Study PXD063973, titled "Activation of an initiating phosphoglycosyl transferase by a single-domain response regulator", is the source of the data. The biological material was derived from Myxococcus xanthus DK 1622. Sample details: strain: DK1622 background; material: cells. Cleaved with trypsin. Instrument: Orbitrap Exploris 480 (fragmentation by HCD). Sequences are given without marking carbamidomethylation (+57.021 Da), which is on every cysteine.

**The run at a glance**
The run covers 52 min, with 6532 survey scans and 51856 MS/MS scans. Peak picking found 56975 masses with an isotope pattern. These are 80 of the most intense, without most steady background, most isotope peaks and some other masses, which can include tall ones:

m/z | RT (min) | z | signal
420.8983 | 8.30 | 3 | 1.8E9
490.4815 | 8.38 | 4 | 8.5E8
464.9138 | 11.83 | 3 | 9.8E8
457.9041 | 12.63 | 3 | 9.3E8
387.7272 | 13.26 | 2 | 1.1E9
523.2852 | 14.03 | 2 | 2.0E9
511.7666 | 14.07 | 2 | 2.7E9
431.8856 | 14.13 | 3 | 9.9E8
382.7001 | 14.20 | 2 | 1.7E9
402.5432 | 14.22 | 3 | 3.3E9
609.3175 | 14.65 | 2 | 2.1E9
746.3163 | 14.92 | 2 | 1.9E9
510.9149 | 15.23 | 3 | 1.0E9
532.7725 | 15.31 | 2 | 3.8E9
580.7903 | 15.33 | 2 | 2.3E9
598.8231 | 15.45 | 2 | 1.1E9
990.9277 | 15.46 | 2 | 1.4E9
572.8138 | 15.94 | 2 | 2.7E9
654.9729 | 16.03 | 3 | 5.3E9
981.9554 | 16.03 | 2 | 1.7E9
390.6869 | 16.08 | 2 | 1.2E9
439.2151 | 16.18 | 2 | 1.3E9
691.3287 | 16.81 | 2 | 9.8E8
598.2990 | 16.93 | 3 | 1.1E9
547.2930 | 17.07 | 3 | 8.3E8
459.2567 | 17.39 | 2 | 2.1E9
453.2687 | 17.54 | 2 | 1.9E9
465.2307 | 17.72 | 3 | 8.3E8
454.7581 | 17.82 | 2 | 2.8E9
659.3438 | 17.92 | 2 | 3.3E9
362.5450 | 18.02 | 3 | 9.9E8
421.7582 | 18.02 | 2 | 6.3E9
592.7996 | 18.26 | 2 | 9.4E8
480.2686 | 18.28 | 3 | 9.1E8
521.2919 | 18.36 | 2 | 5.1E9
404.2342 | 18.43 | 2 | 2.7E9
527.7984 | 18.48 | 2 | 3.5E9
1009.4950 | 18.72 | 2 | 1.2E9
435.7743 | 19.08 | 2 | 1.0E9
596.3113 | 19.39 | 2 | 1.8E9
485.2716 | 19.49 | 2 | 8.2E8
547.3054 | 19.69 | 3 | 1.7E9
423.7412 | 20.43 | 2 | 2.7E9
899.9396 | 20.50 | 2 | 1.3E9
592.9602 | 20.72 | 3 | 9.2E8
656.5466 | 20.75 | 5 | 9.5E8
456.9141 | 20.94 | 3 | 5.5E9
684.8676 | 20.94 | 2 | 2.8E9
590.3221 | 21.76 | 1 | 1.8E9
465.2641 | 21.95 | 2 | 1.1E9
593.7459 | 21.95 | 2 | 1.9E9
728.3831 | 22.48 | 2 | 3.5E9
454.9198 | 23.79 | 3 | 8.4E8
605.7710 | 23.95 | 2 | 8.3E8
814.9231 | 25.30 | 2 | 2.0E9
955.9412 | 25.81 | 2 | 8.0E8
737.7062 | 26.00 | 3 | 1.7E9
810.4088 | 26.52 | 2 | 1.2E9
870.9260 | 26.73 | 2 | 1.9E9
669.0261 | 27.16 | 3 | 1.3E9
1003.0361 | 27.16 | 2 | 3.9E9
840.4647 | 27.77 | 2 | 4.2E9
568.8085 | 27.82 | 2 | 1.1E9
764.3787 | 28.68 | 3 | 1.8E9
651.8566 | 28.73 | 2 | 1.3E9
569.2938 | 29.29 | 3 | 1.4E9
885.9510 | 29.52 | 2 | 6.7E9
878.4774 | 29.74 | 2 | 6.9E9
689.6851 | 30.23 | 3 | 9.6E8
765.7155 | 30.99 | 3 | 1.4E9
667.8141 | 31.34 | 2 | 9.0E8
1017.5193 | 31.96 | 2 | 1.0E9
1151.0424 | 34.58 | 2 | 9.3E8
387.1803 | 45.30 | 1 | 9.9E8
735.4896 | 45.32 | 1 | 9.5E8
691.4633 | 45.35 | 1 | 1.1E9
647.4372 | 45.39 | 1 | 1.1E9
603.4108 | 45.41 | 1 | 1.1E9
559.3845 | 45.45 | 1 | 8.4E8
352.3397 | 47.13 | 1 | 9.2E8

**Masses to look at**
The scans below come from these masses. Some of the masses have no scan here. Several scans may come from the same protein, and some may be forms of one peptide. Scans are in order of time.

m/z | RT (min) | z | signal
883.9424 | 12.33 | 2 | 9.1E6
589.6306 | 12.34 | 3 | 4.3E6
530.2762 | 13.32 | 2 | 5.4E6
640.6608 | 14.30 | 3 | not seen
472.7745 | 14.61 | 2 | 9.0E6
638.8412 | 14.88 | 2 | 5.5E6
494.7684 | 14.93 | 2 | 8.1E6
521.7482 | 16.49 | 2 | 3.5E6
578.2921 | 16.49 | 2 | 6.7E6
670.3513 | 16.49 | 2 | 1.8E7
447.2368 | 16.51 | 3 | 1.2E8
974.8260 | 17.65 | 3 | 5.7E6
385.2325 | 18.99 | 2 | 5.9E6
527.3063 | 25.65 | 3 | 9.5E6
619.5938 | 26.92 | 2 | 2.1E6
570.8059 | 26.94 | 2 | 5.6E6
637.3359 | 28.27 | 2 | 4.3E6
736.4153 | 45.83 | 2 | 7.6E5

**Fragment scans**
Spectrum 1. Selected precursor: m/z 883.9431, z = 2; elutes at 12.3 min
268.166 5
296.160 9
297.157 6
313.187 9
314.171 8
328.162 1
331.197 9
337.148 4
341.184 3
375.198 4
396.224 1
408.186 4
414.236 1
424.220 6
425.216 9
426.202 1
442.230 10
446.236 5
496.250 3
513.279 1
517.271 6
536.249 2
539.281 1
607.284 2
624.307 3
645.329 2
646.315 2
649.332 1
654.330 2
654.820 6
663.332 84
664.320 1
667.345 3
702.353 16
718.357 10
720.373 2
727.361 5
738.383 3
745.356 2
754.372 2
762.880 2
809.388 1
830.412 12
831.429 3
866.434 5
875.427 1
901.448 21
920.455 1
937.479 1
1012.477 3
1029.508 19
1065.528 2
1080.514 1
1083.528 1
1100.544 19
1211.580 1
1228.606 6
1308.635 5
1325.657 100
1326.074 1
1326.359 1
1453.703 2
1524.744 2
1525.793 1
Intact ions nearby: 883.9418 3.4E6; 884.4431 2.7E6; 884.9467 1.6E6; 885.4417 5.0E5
Best match: ELAQPQAQAQGQAAEAR
Match probability: 0.99
From: Flagellar hook-length control protein-like C-terminal domain-containing protein (MXAN_2444, Q1D9K9)
Matched peaks:
268.166 5 ?
296.160 9 b3-H2O
297.157 6 int. AQP
313.187 9 int. LAQ
314.171 8 b3
328.162 1 int. QAQ
331.197 9 ?
337.148 4 ?
341.184 3 ?
375.198 4 y3
396.224 1 ?
408.186 4 ?
414.236 1 a4
424.220 6 b4-H2O
425.216 9 int. AQPQ
426.202 1 ?
442.230 10 b4
446.236 5 y4
496.250 3 int. PQAQA
513.279 1 ?
517.271 6 y5
536.249 2 ?
539.281 1 b5
607.284 2 ?
624.307 3 int. PQAQAQ
645.329 2 y6
646.315 2 ?
649.332 1 b6-H2O
654.330 2 y13-H2O++
654.820 6 y13-NH3++
663.332 84 y13++
664.320 1 ?
667.345 3 b6
702.353 16 y7
718.357 10 y14-H2O++
720.373 2 b7-H2O
727.361 5 y14++
738.383 3 b7
745.356 2 ?
754.372 2 y15-NH3++
762.880 2 y15++
809.388 1 ?
830.412 12 y8
831.429 3 ?
866.434 5 b8
875.427 1 precursor-NH3++
901.448 21 y9
920.455 1 b9-NH3
937.479 1 b9
1012.477 3 y10-NH3
1029.508 19 y10
1065.528 2 b10
1080.514 1 ?
1083.528 1 y11-NH3
1100.544 19 y11
1211.580 1 y12-NH3
1228.606 6 y12
1308.635 5 y13-NH3
1325.657 100 y13
1326.074 1 ?
1326.359 1 ?
1453.703 2 y14
1524.744 2 y15
1525.793 1 ?

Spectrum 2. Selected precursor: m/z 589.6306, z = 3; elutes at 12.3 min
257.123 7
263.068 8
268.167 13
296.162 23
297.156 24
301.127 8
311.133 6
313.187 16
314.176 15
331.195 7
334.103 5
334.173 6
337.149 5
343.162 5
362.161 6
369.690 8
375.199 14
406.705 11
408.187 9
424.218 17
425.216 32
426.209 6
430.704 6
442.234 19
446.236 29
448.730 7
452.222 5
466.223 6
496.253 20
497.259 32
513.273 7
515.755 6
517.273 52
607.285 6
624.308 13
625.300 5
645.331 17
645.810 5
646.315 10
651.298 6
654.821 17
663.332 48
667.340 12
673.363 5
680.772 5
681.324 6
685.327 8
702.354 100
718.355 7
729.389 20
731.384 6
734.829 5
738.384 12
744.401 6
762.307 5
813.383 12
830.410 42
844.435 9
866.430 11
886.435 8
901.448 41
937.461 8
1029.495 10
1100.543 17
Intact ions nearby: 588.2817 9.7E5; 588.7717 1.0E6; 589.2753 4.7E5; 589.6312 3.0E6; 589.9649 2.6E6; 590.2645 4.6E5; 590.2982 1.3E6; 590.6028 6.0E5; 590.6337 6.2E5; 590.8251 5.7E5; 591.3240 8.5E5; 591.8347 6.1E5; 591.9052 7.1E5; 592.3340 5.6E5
The same neutral mass as scan 1, at another charge and at about the same time. Recurring here: that scan's y5, y6, y7, y8, y9, y10, y11 and y13++.
Best match: ELAQPQAQAQGQAAEAR
Match probability: 0.99
From: Flagellar hook-length control protein-like C-terminal domain-containing protein (MXAN_2444, Q1D9K9)
Matched peaks:
257.123 7 int. AQG
263.068 8 ?
268.167 13 ?
296.162 23 b3-H2O
297.156 24 int. AQP
301.127 8 ?
311.133 6 ?
313.187 16 int. LAQ
314.176 15 ?
331.195 7 ?
334.103 5 ?
334.173 6 ?
337.149 5 ?
343.162 5 y7-NH3++
362.161 6 ?
369.690 8 ?
375.199 14 y3
406.705 11 y8-H2O++
408.187 9 ?
424.218 17 b4-H2O
425.216 32 int. AQPQ
426.209 6 ?
430.704 6 ?
442.234 19 b4
446.236 29 y4
448.730 7 ?
452.222 5 ?
466.223 6 ?
496.253 20 int. PQAQA
497.259 32 ?
513.273 7 ?
515.755 6 ?
517.273 52 y5
607.285 6 ?
624.308 13 int. PQAQAQ
625.300 5 ?
645.331 17 y6
645.810 5 ?
646.315 10 ?
651.298 6 ?
654.821 17 y13-NH3++
663.332 48 y13++
667.340 12 b6
673.363 5 ?
680.772 5 ?
681.324 6 ?
685.327 8 y7-NH3
702.354 100 y7
718.355 7 y14-H2O++
729.389 20 ?
731.384 6 ?
734.829 5 ?
738.384 12 b7
744.401 6 ?
762.307 5 ?
813.383 12 y8-NH3
830.410 42 y8
844.435 9 ?
866.430 11 b8
886.435 8 ?
901.448 41 y9
937.461 8 ?
1029.495 10 y10
1100.543 17 y11

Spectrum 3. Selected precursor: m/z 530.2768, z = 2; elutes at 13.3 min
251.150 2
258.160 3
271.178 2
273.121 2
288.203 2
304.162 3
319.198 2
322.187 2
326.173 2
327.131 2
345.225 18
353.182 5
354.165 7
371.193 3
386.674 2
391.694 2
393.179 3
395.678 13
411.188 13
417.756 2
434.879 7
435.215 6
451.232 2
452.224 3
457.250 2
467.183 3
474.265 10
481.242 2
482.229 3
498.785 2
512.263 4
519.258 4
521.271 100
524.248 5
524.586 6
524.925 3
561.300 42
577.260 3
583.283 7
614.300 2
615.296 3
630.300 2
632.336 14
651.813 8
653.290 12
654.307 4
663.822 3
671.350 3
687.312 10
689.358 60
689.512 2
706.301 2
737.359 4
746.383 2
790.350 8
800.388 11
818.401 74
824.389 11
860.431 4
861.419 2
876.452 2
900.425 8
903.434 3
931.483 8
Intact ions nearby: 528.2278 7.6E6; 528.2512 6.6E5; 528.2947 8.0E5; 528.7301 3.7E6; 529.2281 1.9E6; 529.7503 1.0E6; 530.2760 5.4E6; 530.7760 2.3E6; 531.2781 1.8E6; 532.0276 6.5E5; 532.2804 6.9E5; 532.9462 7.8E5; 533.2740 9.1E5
Best match: QLEGASEGLR
Match probability: 0.99
From: Flagellar hook-length control protein-like C-terminal domain-containing protein (MXAN_2444, Q1D9K9)
Matched peaks:
251.150 2 ?
258.160 3 ?
271.178 2 y2-NH3
273.121 2 ?
288.203 2 y2
304.162 3 ?
319.198 2 ?
322.187 2 ?
326.173 2 ?
327.131 2 ?
345.225 18 y3
353.182 5 b3-H2O
354.165 7 b3-NH3
371.193 3 b3
386.674 2 ?
391.694 2 ?
393.179 3 ?
395.678 13 ?
411.188 13 b4-NH3
417.756 2 ?
434.879 7 ?
435.215 6 ?
451.232 2 ?
452.224 3 ?
457.250 2 ?
467.183 3 ?
474.265 10 y4
481.242 2 b5-H2O
482.229 3 b5-NH3
498.785 2 ?
512.263 4 ?
519.258 4 ?
521.271 100 precursor-H2O++
524.248 5 ?
524.586 6 ?
524.925 3 ?
561.300 42 y5
577.260 3 ?
583.283 7 ?
614.300 2 ?
615.296 3 ?
630.300 2 ?
632.336 14 y6
651.813 8 ?
653.290 12 ?
654.307 4 ?
663.822 3 ?
671.350 3 y7-H2O
687.312 10 ?
689.358 60 y7
689.512 2 ?
706.301 2 ?
737.359 4 ?
746.383 2 ?
790.350 8 ?
800.388 11 y8-H2O
818.401 74 y8
824.389 11 ?
860.431 4 ?
861.419 2 ?
876.452 2 ?
900.425 8 ?
903.434 3 ?
931.483 8 y9

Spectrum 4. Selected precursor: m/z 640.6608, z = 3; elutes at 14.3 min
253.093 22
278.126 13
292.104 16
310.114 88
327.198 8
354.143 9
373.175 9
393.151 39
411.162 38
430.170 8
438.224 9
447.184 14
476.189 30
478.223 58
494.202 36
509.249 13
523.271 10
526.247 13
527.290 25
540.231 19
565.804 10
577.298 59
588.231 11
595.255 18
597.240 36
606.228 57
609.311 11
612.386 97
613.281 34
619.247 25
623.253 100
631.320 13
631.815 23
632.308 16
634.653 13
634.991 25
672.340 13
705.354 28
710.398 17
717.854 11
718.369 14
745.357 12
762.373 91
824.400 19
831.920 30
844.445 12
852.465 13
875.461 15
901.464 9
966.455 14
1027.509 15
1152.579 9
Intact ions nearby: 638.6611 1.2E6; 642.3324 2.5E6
Best match: EKDLGKAESSLGQVSSER
Match probability: 0.90
From: Flagellar hook-length control protein-like C-terminal domain-containing protein (MXAN_2444, Q1D9K9)
Matched peaks:
253.093 22 ?
278.126 13 ?
292.104 16 ?
310.114 88 ?
327.198 8 ?
354.143 9 ?
373.175 9 b3
393.151 39 ?
411.162 38 ?
430.170 8 ?
438.224 9 y8++
447.184 14 ?
476.189 30 ?
478.223 58 y4
494.202 36 ?
509.249 13 ?
523.271 10 b10++
526.247 13 b5-NH3
527.290 25 ?
540.231 19 ?
565.804 10 ?
577.298 59 y5
588.231 11 ?
595.255 18 ?
597.240 36 ?
606.228 57 ?
609.311 11 ?
612.386 97 ?
613.281 34 ?
619.247 25 ?
623.253 100 ?
631.320 13 ?
631.815 23 ?
632.308 16 ?
634.653 13 precursor-H2O+++
634.991 25 precursor-NH3+++
672.340 13 b13++
705.354 28 y6
710.398 17 ?
717.854 11 y14++
718.369 14 ?
745.357 12 y7-NH3
762.373 91 y7
824.400 19 ?
831.920 30 y16++
844.445 12 ?
852.465 13 ?
875.461 15 y8
901.464 9 ?
966.455 14 ?
1027.509 15 b10-H2O
1152.579 9 ?

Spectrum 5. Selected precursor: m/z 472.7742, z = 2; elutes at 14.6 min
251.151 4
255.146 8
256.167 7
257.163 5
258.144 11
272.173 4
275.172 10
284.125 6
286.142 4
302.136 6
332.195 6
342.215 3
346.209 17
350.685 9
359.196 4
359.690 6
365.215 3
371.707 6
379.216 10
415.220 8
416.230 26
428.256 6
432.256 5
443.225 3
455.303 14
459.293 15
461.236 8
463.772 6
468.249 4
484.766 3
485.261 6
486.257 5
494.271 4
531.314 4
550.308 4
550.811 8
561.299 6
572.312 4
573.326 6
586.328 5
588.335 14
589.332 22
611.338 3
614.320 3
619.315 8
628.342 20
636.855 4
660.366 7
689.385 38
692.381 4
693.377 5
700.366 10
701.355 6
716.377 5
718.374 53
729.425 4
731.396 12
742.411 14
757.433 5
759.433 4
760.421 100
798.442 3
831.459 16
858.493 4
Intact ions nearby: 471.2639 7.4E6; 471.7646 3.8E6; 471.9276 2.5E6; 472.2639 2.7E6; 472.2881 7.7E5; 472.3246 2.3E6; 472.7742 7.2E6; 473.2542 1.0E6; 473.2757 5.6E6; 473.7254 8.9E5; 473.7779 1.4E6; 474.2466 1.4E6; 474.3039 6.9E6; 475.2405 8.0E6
Best match: ALATEIAQK
Match probability: 0.98
From: Flagellar hook-length control protein-like C-terminal domain-containing protein (MXAN_2444, Q1D9K9)
Matched peaks:
251.151 4 ?
255.146 8 ?
256.167 7 b3
257.163 5 y2-H2O
258.144 11 y2-NH3
272.173 4 ?
275.172 10 y2
284.125 6 int. ATE-H2O
286.142 4 ?
302.136 6 int. ATE
332.195 6 ?
342.215 3 ?
346.209 17 y3
350.685 9 ?
359.196 4 ?
359.690 6 ?
365.215 3 ?
371.707 6 y7-H2O++
379.216 10 ?
415.220 8 int. LATE
416.230 26 ?
428.256 6 y8-H2O++
432.256 5 ?
443.225 3 ?
455.303 14 ?
459.293 15 y4
461.236 8 ?
463.772 6 precursor-H2O++
468.249 4 b5-H2O
484.766 3 ?
485.261 6 ?
486.257 5 b5
494.271 4 ?
531.314 4 ?
550.308 4 ?
550.811 8 ?
561.299 6 ?
572.312 4 ?
573.326 6 ?
586.328 5 ?
588.335 14 y5
589.332 22 ?
611.338 3 ?
614.320 3 ?
619.315 8 ?
628.342 20 ?
636.855 4 ?
660.366 7 ?
689.385 38 y6
692.381 4 ?
693.377 5 ?
700.366 10 ?
701.355 6 ?
716.377 5 ?
718.374 53 ?
729.425 4 ?
731.396 12 ?
742.411 14 y7-H2O
757.433 5 ?
759.433 4 ?
760.421 100 y7
798.442 3 b8
831.459 16 ?
858.493 4 ?
Another precursor seems to contribute: DVAVESVAR [z=2] - 286.142 b3, 432.256 y4, 561.299 y5, 660.366 y6

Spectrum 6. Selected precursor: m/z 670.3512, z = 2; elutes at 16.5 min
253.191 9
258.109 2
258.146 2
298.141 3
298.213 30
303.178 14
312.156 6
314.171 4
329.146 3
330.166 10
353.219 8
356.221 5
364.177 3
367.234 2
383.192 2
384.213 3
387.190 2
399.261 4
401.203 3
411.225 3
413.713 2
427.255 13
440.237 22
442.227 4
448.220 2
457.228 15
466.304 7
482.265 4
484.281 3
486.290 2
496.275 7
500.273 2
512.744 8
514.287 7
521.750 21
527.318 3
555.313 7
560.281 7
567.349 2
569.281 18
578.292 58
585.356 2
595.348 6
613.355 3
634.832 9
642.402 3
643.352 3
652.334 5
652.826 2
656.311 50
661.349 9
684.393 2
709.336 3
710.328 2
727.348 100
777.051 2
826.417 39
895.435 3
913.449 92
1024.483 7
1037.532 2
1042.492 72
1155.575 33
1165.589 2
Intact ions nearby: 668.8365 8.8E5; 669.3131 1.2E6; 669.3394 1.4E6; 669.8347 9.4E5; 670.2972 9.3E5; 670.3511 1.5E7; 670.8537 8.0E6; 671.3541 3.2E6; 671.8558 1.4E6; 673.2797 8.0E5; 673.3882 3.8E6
Best match: ALLESVASEHGAR
Match probability: 0.99
From: ATP synthase gamma chain (atpG, Q1CX34)
Matched peaks:
253.191 9 ?
258.109 2 ?
258.146 2 int. SVA
298.141 3 ?
298.213 30 b3
303.178 14 y3
312.156 6 int. LES-H2O
314.171 4 ?
329.146 3 ?
330.166 10 int. LES
353.219 8 ?
356.221 5 int. LLE
364.177 3 y7++
367.234 2 ?
383.192 2 ?
384.213 3 ?
387.190 2 int. ESVA
399.261 4 a4
401.203 3 ?
411.225 3 ?
413.713 2 y8++
427.255 13 b4
440.237 22 y4
442.227 4 ?
448.220 2 y9-H2O++
457.228 15 y9++
466.304 7 ?
482.265 4 ?
484.281 3 ?
486.290 2 a5
496.275 7 b5-H2O
500.273 2 ?
512.744 8 y10-H2O++
514.287 7 b5
521.750 21 y10++
527.318 3 ?
555.313 7 ?
560.281 7 ?
567.349 2 ?
569.281 18 y5
578.292 58 y11++
585.356 2 ?
595.348 6 b6-H2O
613.355 3 b6
634.832 9 y12++
642.402 3 ?
643.352 3 ?
652.334 5 ?
652.826 2 ?
656.311 50 y6
661.349 9 precursor-H2O++
684.393 2 b7
709.336 3 y7-H2O
710.328 2 y7-NH3
727.348 100 y7
777.051 2 ?
826.417 39 y8
895.435 3 y9-H2O
913.449 92 y9
1024.483 7 y10-H2O
1037.532 2 b10
1042.492 72 y10
1155.575 33 y11
1165.589 2 b12

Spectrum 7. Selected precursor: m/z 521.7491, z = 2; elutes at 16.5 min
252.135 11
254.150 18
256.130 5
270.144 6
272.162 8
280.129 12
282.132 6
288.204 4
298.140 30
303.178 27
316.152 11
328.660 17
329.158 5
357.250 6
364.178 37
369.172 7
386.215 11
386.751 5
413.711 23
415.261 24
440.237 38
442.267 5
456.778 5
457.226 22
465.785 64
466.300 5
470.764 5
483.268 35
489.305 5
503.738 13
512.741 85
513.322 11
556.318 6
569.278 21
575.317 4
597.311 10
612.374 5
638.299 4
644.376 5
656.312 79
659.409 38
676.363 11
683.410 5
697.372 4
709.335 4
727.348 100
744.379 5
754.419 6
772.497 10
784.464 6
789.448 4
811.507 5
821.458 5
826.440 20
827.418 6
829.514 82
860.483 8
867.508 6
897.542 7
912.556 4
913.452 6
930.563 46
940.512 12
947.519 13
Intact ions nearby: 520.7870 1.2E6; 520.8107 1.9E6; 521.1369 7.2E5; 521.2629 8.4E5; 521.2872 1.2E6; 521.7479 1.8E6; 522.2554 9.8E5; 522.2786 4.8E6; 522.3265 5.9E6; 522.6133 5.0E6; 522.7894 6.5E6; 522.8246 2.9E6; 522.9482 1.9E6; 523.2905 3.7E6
Relative to scan 6, the neutral mass is about 297.20 Da lighter. The two peak together, so the shorter may have broken off the longer in the ion source. The peaks in common include that scan's y4, y5, y6, y7, y7++, y8++, y9 and y9++. Shifted by that mass: that scan's b6 to 316.152 (b3 here).
Best match: ESVASEHGAR
Match probability: 0.99
From: ATP synthase gamma chain (atpG, Q1CX34)
Matched peaks:
252.135 11 ?
254.150 18 ?
256.130 5 ?
270.144 6 ?
272.162 8 ?
280.129 12 ?
282.132 6 ?
288.204 4 ?
298.140 30 b3-H2O
303.178 27 y3
316.152 11 b3
328.660 17 y6++
329.158 5 ?
357.250 6 ?
364.178 37 y7++
369.172 7 b4-H2O
386.215 11 ?
386.751 5 ?
413.711 23 y8++
415.261 24 ?
440.237 38 y4
442.267 5 ?
456.778 5 ?
457.226 22 y9++
465.785 64 ?
466.300 5 ?
470.764 5 ?
483.268 35 ?
489.305 5 ?
503.738 13 ?
512.741 85 precursor-H2O++
513.322 11 ?
556.318 6 ?
569.278 21 y5
575.317 4 ?
597.311 10 ?
612.374 5 ?
638.299 4 y6-H2O
644.376 5 ?
656.312 79 y6
659.409 38 ?
676.363 11 ?
683.410 5 ?
697.372 4 ?
709.335 4 y7-H2O
727.348 100 y7
744.379 5 ?
754.419 6 ?
772.497 10 ?
784.464 6 ?
789.448 4 ?
811.507 5 ?
821.458 5 ?
826.440 20 ?
827.418 6 ?
829.514 82 ?
860.483 8 ?
867.508 6 ?
897.542 7 ?
912.556 4 ?
913.452 6 y9
930.563 46 ?
940.512 12 ?
947.519 13 ?

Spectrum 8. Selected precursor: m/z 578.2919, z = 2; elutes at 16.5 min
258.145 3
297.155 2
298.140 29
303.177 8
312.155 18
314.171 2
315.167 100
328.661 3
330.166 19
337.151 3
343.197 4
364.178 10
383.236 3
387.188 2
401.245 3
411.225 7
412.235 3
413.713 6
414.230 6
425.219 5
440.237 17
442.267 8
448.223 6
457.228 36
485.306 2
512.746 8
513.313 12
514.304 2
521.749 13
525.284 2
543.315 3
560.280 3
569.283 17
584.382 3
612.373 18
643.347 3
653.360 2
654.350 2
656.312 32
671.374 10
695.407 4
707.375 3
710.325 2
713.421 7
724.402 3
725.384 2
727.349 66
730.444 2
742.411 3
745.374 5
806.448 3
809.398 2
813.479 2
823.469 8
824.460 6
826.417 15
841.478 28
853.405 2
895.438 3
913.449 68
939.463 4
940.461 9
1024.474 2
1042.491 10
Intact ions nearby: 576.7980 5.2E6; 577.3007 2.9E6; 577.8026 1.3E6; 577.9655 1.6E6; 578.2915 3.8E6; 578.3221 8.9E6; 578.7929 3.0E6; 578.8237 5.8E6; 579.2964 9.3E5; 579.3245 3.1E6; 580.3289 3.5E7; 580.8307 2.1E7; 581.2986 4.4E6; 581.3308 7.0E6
Against scan 7, this peptide measures about 113.09 Da heavier. The two peak together, so the shorter may have broken off the longer in the ion source. The peaks in common include that scan's y5, y6, y6++, y7, y7++, y8++, y9 and y9++.
Best match: LESVASEHGAR
Match probability: 0.99
From: ATP synthase gamma chain (atpG, Q1CX34)
Matched peaks:
258.145 3 int. SVA
297.155 2 ?
298.140 29 ?
303.177 8 y3
312.155 18 b3-H2O
314.171 2 ?
315.167 100 ?
328.661 3 y6++
330.166 19 b3
337.151 3 ?
343.197 4 ?
364.178 10 y7++
383.236 3 ?
387.188 2 int. ESVA
401.245 3 ?
411.225 7 b4-H2O
412.235 3 ?
413.713 6 y8++
414.230 6 ?
425.219 5 ?
440.237 17 y4
442.267 8 ?
448.223 6 y9-H2O++
457.228 36 y9++
485.306 2 ?
512.746 8 y10-H2O++
513.313 12 ?
514.304 2 ?
521.749 13 y10++
525.284 2 ?
543.315 3 ?
560.280 3 ?
569.283 17 y5
584.382 3 ?
612.373 18 ?
643.347 3 ?
653.360 2 ?
654.350 2 ?
656.312 32 y6
671.374 10 ?
695.407 4 ?
707.375 3 ?
710.325 2 y7-NH3
713.421 7 ?
724.402 3 ?
725.384 2 ?
727.349 66 y7
730.444 2 ?
742.411 3 ?
745.374 5 ?
806.448 3 ?
809.398 2 y8-NH3
813.479 2 ?
823.469 8 ?
824.460 6 ?
826.417 15 y8
841.478 28 ?
853.405 2 b8
895.438 3 y9-H2O
913.449 68 y9
939.463 4 ?
940.461 9 ?
1024.474 2 y10-H2O
1042.491 10 y10

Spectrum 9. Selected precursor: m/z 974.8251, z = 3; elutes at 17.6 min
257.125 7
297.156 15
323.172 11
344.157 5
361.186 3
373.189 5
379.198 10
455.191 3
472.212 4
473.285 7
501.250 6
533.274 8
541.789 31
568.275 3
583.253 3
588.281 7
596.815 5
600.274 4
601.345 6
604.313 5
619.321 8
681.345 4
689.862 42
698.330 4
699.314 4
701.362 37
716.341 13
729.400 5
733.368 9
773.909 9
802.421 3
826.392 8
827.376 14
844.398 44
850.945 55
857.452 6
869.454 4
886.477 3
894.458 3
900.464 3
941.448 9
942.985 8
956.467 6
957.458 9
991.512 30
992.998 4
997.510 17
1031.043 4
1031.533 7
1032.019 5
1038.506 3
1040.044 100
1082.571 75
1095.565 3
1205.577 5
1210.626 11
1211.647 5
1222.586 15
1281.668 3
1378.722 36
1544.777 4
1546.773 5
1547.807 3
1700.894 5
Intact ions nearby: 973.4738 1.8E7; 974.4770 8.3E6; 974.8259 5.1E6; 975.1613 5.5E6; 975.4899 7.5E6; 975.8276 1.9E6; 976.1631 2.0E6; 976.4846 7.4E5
Best match: LMQQSQQPPPSPGPAPAQPQQQQGGLAR
Match probability: 0.99
From: Flagellar hook-length control protein-like C-terminal domain-containing protein (MXAN_2444, Q1D9K9)
Matched peaks:
257.125 7 int. QQ
297.156 15 int. PAQ
323.172 11 int. QPP
344.157 5 int. QQS
361.186 3 ?
373.189 5 b3
379.198 10 int. PPPS
455.191 3 ?
472.212 4 int. QQSQ
473.285 7 y5
501.250 6 b4
533.274 8 y10-NH3++
541.789 31 y10++
568.275 3 ?
583.253 3 ?
588.281 7 b5
596.815 5 ?
600.274 4 ?
601.345 6 y6
604.313 5 ?
619.321 8 ?
681.345 4 y13-NH3++
689.862 42 y13++
698.330 4 b6-H2O
699.314 4 b6-NH3
701.362 37 ?
716.341 13 b6
729.400 5 y7
733.368 9 ?
773.909 9 y15++
802.421 3 y16++
826.392 8 b7-H2O
827.376 14 b7-NH3
844.398 44 b7
850.945 55 y17++
857.452 6 y8
869.454 4 ?
886.477 3 ?
894.458 3 y18++
900.464 3 ?
941.448 9 b8
942.985 8 y19++
956.467 6 ?
957.458 9 ?
991.512 30 y20++
992.998 4 ?
997.510 17 ?
1031.043 4 y21-H2O++
1031.533 7 y21-NH3++
1032.019 5 ?
1038.506 3 b9
1040.044 100 y21++
1082.571 75 y10
1095.565 3 y22-NH3++
1205.577 5 b11-NH3
1210.626 11 y11
1211.647 5 ?
1222.586 15 b11
1281.668 3 y12
1378.722 36 y13
1544.777 4 ?
1546.773 5 ?
1547.807 3 ?
1700.894 5 y17

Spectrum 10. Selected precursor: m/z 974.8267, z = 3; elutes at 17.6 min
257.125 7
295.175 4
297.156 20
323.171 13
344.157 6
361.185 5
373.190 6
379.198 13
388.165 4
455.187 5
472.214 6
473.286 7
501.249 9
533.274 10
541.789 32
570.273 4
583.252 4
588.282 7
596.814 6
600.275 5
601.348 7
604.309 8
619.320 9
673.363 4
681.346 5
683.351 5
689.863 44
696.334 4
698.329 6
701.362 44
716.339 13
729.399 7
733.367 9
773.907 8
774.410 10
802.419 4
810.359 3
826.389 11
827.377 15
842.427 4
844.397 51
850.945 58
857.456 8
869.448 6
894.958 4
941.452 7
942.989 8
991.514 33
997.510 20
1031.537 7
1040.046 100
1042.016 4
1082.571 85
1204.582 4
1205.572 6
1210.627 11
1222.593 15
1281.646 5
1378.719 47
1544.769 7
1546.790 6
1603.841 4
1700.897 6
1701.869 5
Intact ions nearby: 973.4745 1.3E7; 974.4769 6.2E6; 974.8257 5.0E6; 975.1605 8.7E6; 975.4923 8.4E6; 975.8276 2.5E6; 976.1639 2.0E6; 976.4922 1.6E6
Same precursor as scan 9 and at about the same time. Recurring here: that scan's y13++, y15++, y16++, y17, y17++, y19++, y20++ and y21++.
Best match: LMQQSQQPPPSPGPAPAQPQQQQGGLAR
Match probability: 0.99
From: Flagellar hook-length control protein-like C-terminal domain-containing protein (MXAN_2444, Q1D9K9)
Matched peaks:
257.125 7 int. QQ
295.175 4 ?
297.156 20 int. PAQ
323.171 13 int. QPP
344.157 6 int. QQS
361.185 5 ?
373.190 6 b3
379.198 13 int. PPPS
388.165 4 int. MQQ
455.187 5 ?
472.214 6 int. QQSQ
473.286 7 y5
501.249 9 b4
533.274 10 y10-NH3++
541.789 32 y10++
570.273 4 b5-H2O
583.252 4 ?
588.282 7 b5
596.814 6 ?
600.275 5 ?
601.348 7 y6
604.309 8 ?
619.320 9 ?
673.363 4 ?
681.346 5 y13-NH3++
683.351 5 ?
689.863 44 y13++
696.334 4 ?
698.329 6 b6-H2O
701.362 44 ?
716.339 13 b6
729.399 7 y7
733.367 9 ?
773.907 8 y15++
774.410 10 y15++ isotope
802.419 4 y16++
810.359 3 ?
826.389 11 b7-H2O
827.377 15 b7-NH3
842.427 4 y17-NH3++
844.397 51 b7
850.945 58 y17++
857.456 8 y8
869.448 6 ?
894.958 4 ?
941.452 7 b8
942.989 8 y19++
991.514 33 y20++
997.510 20 ?
1031.537 7 y21-NH3++
1040.046 100 y21++
1042.016 4 ?
1082.571 85 y10
1204.582 4 b11-H2O
1205.572 6 b11-NH3
1210.627 11 y11
1222.593 15 b11
1281.646 5 ?
1378.719 47 y13
1544.769 7 b15
1546.790 6 ?
1603.841 4 y16
1700.897 6 y17
1701.869 5 ?

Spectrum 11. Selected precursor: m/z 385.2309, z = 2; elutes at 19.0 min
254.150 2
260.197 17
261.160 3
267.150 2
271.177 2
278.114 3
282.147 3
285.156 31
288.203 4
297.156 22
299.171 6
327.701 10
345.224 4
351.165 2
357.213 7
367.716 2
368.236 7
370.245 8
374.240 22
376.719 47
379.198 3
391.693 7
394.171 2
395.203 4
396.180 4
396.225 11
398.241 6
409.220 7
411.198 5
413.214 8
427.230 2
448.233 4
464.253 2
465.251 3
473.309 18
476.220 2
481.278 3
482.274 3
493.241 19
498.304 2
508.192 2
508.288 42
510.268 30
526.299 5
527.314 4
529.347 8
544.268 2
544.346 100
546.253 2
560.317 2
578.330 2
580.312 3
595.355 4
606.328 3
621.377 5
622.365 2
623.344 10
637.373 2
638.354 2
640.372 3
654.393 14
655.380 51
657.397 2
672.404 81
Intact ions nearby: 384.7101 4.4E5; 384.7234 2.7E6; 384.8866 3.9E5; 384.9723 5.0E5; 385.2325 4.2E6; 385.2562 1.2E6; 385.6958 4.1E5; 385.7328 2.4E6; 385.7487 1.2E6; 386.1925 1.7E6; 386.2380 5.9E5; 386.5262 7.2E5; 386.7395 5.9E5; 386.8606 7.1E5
Best match: PQAVNIK
Match probability: 0.99
From: ATP synthase gamma chain (atpG, Q1CX34)
Matched peaks:
254.150 2 ?
260.197 17 y2
261.160 3 ?
267.150 2 ?
271.177 2 ?
278.114 3 ?
282.147 3 ?
285.156 31 int. AVN
288.203 4 ?
297.156 22 b3
299.171 6 int. QAV
327.701 10 ?
345.224 4 ?
351.165 2 ?
357.213 7 y3-NH3
367.716 2 ?
368.236 7 ?
370.245 8 ?
374.240 22 y3
376.719 47 precursor-NH3++
379.198 3 b4-NH3
391.693 7 ?
394.171 2 ?
395.203 4 ?
396.180 4 ?
396.225 11 b4
398.241 6 int. AVNI
409.220 7 ?
411.198 5 ?
413.214 8 int. QAVN
427.230 2 ?
448.233 4 ?
464.253 2 ?
465.251 3 ?
473.309 18 y4
476.220 2 ?
481.278 3 ?
482.274 3 a5
493.241 19 b5-NH3
498.304 2 ?
508.192 2 ?
508.288 42 ?
510.268 30 b5
526.299 5 ?
527.314 4 y5-NH3
529.347 8 ?
544.268 2 ?
544.346 100 y5
546.253 2 ?
560.317 2 ?
578.330 2 ?
580.312 3 ?
595.355 4 ?
606.328 3 b6-NH3
621.377 5 ?
622.365 2 ?
623.344 10 ?
637.373 2 ?
638.354 2 ?
640.372 3 ?
654.393 14 ?
655.380 51 y6-NH3
657.397 2 ?
672.404 81 y6

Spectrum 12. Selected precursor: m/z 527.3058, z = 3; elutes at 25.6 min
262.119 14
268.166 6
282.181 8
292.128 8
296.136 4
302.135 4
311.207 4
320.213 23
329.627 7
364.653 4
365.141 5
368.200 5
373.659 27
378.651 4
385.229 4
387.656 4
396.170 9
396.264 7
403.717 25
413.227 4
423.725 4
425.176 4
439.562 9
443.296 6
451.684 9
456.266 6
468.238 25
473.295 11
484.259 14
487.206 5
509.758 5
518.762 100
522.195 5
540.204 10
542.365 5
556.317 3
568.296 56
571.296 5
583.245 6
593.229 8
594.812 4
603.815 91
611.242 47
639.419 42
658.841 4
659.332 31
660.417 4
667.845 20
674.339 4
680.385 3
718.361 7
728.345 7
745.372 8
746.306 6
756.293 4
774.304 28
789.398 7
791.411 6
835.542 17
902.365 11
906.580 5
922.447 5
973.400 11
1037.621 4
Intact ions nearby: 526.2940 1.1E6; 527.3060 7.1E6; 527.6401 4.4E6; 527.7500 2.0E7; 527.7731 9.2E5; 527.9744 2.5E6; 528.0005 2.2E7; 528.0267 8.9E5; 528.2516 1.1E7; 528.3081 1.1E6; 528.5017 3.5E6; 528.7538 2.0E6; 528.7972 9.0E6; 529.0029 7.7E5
Best match: FNPALMAPVPVAKPK
Match probability: 0.99
From: Flagellar hook-length control protein-like C-terminal domain-containing protein (MXAN_2444, Q1D9K9)
Matched peaks:
262.119 14 b2
268.166 6 ?
282.181 8 ?
292.128 8 ?
296.136 4 ?
302.135 4 ?
311.207 4 ?
320.213 23 y6++
329.627 7 ?
364.653 4 ?
365.141 5 ?
368.200 5 ?
373.659 27 ?
378.651 4 ?
385.229 4 ?
387.656 4 ?
396.170 9 ?
396.264 7 ?
403.717 25 ?
413.227 4 ?
423.725 4 ?
425.176 4 ?
439.562 9 ?
443.296 6 y4
451.684 9 ?
456.266 6 ?
468.238 25 ?
473.295 11 ?
484.259 14 ?
487.206 5 ?
509.758 5 ?
518.762 100 ?
522.195 5 ?
540.204 10 ?
542.365 5 y5
556.317 3 ?
568.296 56 ?
571.296 5 ?
583.245 6 ?
593.229 8 ?
594.812 4 ?
603.815 91 ?
611.242 47 ?
639.419 42 y6
658.841 4 ?
659.332 31 ?
660.417 4 ?
667.845 20 ?
674.339 4 b6
680.385 3 ?
718.361 7 ?
728.345 7 b7-NH3
745.372 8 b7
746.306 6 ?
756.293 4 ?
774.304 28 ?
789.398 7 ?
791.411 6 ?
835.542 17 y8
902.365 11 ?
906.580 5 y9
922.447 5 ?
973.400 11 ?
1037.621 4 y10
Another precursor seems to contribute: TGHEDAYQAVTEAFDAARR [z=4] - 296.136 b3, 425.176 b4, 473.295 y4, 540.204 b5, 611.242 b6, 774.304 b7, 902.365 b8, 973.400 b9

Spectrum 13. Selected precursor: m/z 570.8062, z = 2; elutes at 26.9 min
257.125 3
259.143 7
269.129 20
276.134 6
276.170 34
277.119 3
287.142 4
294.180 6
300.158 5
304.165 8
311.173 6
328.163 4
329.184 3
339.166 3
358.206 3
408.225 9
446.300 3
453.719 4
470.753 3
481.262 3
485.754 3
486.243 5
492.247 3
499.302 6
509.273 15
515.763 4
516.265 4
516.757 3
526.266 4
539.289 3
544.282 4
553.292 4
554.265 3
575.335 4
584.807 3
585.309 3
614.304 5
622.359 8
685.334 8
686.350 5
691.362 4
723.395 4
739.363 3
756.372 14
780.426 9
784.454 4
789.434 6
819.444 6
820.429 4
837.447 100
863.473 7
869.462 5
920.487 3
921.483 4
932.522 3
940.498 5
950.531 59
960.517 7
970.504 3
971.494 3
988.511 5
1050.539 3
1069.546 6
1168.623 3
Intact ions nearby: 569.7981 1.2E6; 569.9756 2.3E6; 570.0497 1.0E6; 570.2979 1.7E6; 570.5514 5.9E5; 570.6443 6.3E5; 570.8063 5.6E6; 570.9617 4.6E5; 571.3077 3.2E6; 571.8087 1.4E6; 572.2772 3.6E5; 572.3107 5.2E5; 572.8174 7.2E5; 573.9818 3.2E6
Best match: unidentified

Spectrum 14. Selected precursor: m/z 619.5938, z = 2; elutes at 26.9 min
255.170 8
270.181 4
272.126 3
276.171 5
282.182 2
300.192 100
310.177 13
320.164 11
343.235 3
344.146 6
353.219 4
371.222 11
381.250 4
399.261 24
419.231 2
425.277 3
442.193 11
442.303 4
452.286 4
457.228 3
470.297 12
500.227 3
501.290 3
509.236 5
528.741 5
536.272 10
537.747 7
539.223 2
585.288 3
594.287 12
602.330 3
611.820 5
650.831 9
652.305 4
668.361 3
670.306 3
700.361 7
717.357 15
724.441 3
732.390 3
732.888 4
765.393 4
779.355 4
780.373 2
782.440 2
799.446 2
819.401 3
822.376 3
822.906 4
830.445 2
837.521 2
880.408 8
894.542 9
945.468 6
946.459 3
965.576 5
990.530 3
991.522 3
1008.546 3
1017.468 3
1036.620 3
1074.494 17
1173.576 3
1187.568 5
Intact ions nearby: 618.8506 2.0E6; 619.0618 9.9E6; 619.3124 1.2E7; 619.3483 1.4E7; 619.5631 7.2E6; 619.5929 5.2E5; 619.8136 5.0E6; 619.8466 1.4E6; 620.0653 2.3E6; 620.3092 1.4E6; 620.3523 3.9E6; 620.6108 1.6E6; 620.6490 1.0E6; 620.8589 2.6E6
Best match: no confident match
A peptide near this m/z would explain some peaks: KFPQTDIDEVILGHTNEPEYK [z=4] - 276.171 b2, 310.177 y2, 536.272 y4, 602.330 b5, 717.357 b6, 779.355 y6, 830.445 b7, 880.408 y7, 945.468 b8, 1017.468 y8, 1173.576 b10, 1187.568 y10

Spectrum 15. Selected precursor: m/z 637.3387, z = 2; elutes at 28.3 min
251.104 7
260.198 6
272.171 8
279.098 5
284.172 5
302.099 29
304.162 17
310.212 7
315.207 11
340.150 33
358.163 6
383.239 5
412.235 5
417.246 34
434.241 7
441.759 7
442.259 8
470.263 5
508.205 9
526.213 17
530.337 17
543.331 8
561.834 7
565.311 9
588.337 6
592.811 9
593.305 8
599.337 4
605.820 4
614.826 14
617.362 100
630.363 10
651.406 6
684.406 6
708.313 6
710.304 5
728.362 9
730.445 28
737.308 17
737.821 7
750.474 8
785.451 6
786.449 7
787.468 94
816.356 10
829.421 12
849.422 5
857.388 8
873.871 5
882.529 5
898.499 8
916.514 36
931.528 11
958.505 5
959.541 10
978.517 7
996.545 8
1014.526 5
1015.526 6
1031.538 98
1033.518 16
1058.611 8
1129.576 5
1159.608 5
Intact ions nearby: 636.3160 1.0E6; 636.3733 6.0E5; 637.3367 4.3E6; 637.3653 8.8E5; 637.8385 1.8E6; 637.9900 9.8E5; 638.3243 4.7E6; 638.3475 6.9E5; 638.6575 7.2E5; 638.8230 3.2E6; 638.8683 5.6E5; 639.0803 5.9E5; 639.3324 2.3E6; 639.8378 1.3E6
Best match: ELDEGLSILER
Match probability: 0.90
From: Acetylornithine aminotransferase (argD, Q1D800)
Matched peaks:
251.104 7 ?
260.198 6 ?
272.171 8 ?
279.098 5 ?
284.172 5 ?
302.099 29 int. DEG
304.162 17 y2
310.212 7 ?
315.207 11 ?
340.150 33 b3-H2O
358.163 6 b3
383.239 5 ?
412.235 5 ?
417.246 34 y3
434.241 7 ?
441.759 7 ?
442.259 8 ?
470.263 5 ?
508.205 9 ?
526.213 17 b5-H2O
530.337 17 ?
543.331 8 ?
561.834 7 ?
565.311 9 ?
588.337 6 ?
592.811 9 ?
593.305 8 ?
599.337 4 ?
605.820 4 ?
614.826 14 ?
617.362 100 y5
630.363 10 ?
651.406 6 ?
684.406 6 ?
708.313 6 ?
710.304 5 ?
728.362 9 ?
730.445 28 y6
737.308 17 ?
737.821 7 ?
750.474 8 ?
785.451 6 ?
786.449 7 ?
787.468 94 y7
816.356 10 ?
829.421 12 ?
849.422 5 ?
857.388 8 ?
873.871 5 ?
882.529 5 ?
898.499 8 y8-H2O
916.514 36 y8
931.528 11 ?
958.505 5 ?
959.541 10 ?
978.517 7 ?
996.545 8 ?
1014.526 5 ?
1015.526 6 ?
1031.538 98 y9
1033.518 16 ?
1058.611 8 ?
1129.576 5 ?
1159.608 5 ?

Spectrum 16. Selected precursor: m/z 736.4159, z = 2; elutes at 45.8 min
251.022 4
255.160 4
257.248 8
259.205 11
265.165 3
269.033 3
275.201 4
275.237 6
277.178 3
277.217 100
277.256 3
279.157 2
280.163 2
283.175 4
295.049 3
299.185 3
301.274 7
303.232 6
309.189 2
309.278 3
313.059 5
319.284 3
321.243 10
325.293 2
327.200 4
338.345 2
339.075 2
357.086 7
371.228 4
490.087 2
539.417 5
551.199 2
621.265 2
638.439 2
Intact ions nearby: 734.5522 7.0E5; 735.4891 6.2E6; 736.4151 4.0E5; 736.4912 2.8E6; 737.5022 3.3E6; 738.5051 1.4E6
Best match: none found

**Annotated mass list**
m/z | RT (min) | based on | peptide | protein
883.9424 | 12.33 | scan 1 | ELAQPQAQAQGQAAEAR | Flagellar hook-length control protein-like C-terminal domain-containing protein (Q1D9K9)
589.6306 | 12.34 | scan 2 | ELAQPQAQAQGQAAEAR | Flagellar hook-length control protein-like C-terminal domain-containing protein (Q1D9K9)
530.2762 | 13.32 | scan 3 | QLEGASEGLR | Flagellar hook-length control protein-like C-terminal domain-containing protein (Q1D9K9)
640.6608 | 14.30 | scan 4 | EKDLGKAESSLGQVSSER | Flagellar hook-length control protein-like C-terminal domain-containing protein (Q1D9K9)
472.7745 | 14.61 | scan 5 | ALATEIAQK | Flagellar hook-length control protein-like C-terminal domain-containing protein (Q1D9K9)
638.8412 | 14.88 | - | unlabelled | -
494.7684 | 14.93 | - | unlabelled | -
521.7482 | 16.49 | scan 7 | ESVASEHGAR | atpG
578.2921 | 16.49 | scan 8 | LESVASEHGAR | atpG
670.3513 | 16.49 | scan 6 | ALLESVASEHGAR | atpG
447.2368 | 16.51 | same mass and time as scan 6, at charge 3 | ALLESVASEHGAR | atpG
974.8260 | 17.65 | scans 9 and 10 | LMQQSQQPPPSPGPAPAQPQQQQGGLAR | Flagellar hook-length control protein-like C-terminal domain-containing protein (Q1D9K9)
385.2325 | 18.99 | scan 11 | PQAVNIK | atpG
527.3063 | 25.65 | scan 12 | FNPALMAPVPVAKPK | Flagellar hook-length control protein-like C-terminal domain-containing protein (Q1D9K9)
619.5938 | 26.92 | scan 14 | unlabelled | -
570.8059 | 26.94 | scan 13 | unlabelled | -
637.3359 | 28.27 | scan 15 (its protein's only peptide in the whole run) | ELDEGLSILER | argD (rests on one peptide)
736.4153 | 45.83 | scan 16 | unlabelled | -

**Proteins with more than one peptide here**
- Scans 1, 2, 3, 4, 5, 9, 10 and 12: 6 peptides of Flagellar hook-length control protein-like C-terminal domain-containing protein (MXAN_2444, Q1D9K9). These scans cover residues 41-68, 95-111, 135-152, 188-202, 212-220 and 274-283 of its 302 residues.
- Scans 6, 7, 8 and 11: 4 peptides of ATP synthase gamma chain (atpG, Q1CX34). These scans cover residues 227-233 and 237-249 of its 294 residues.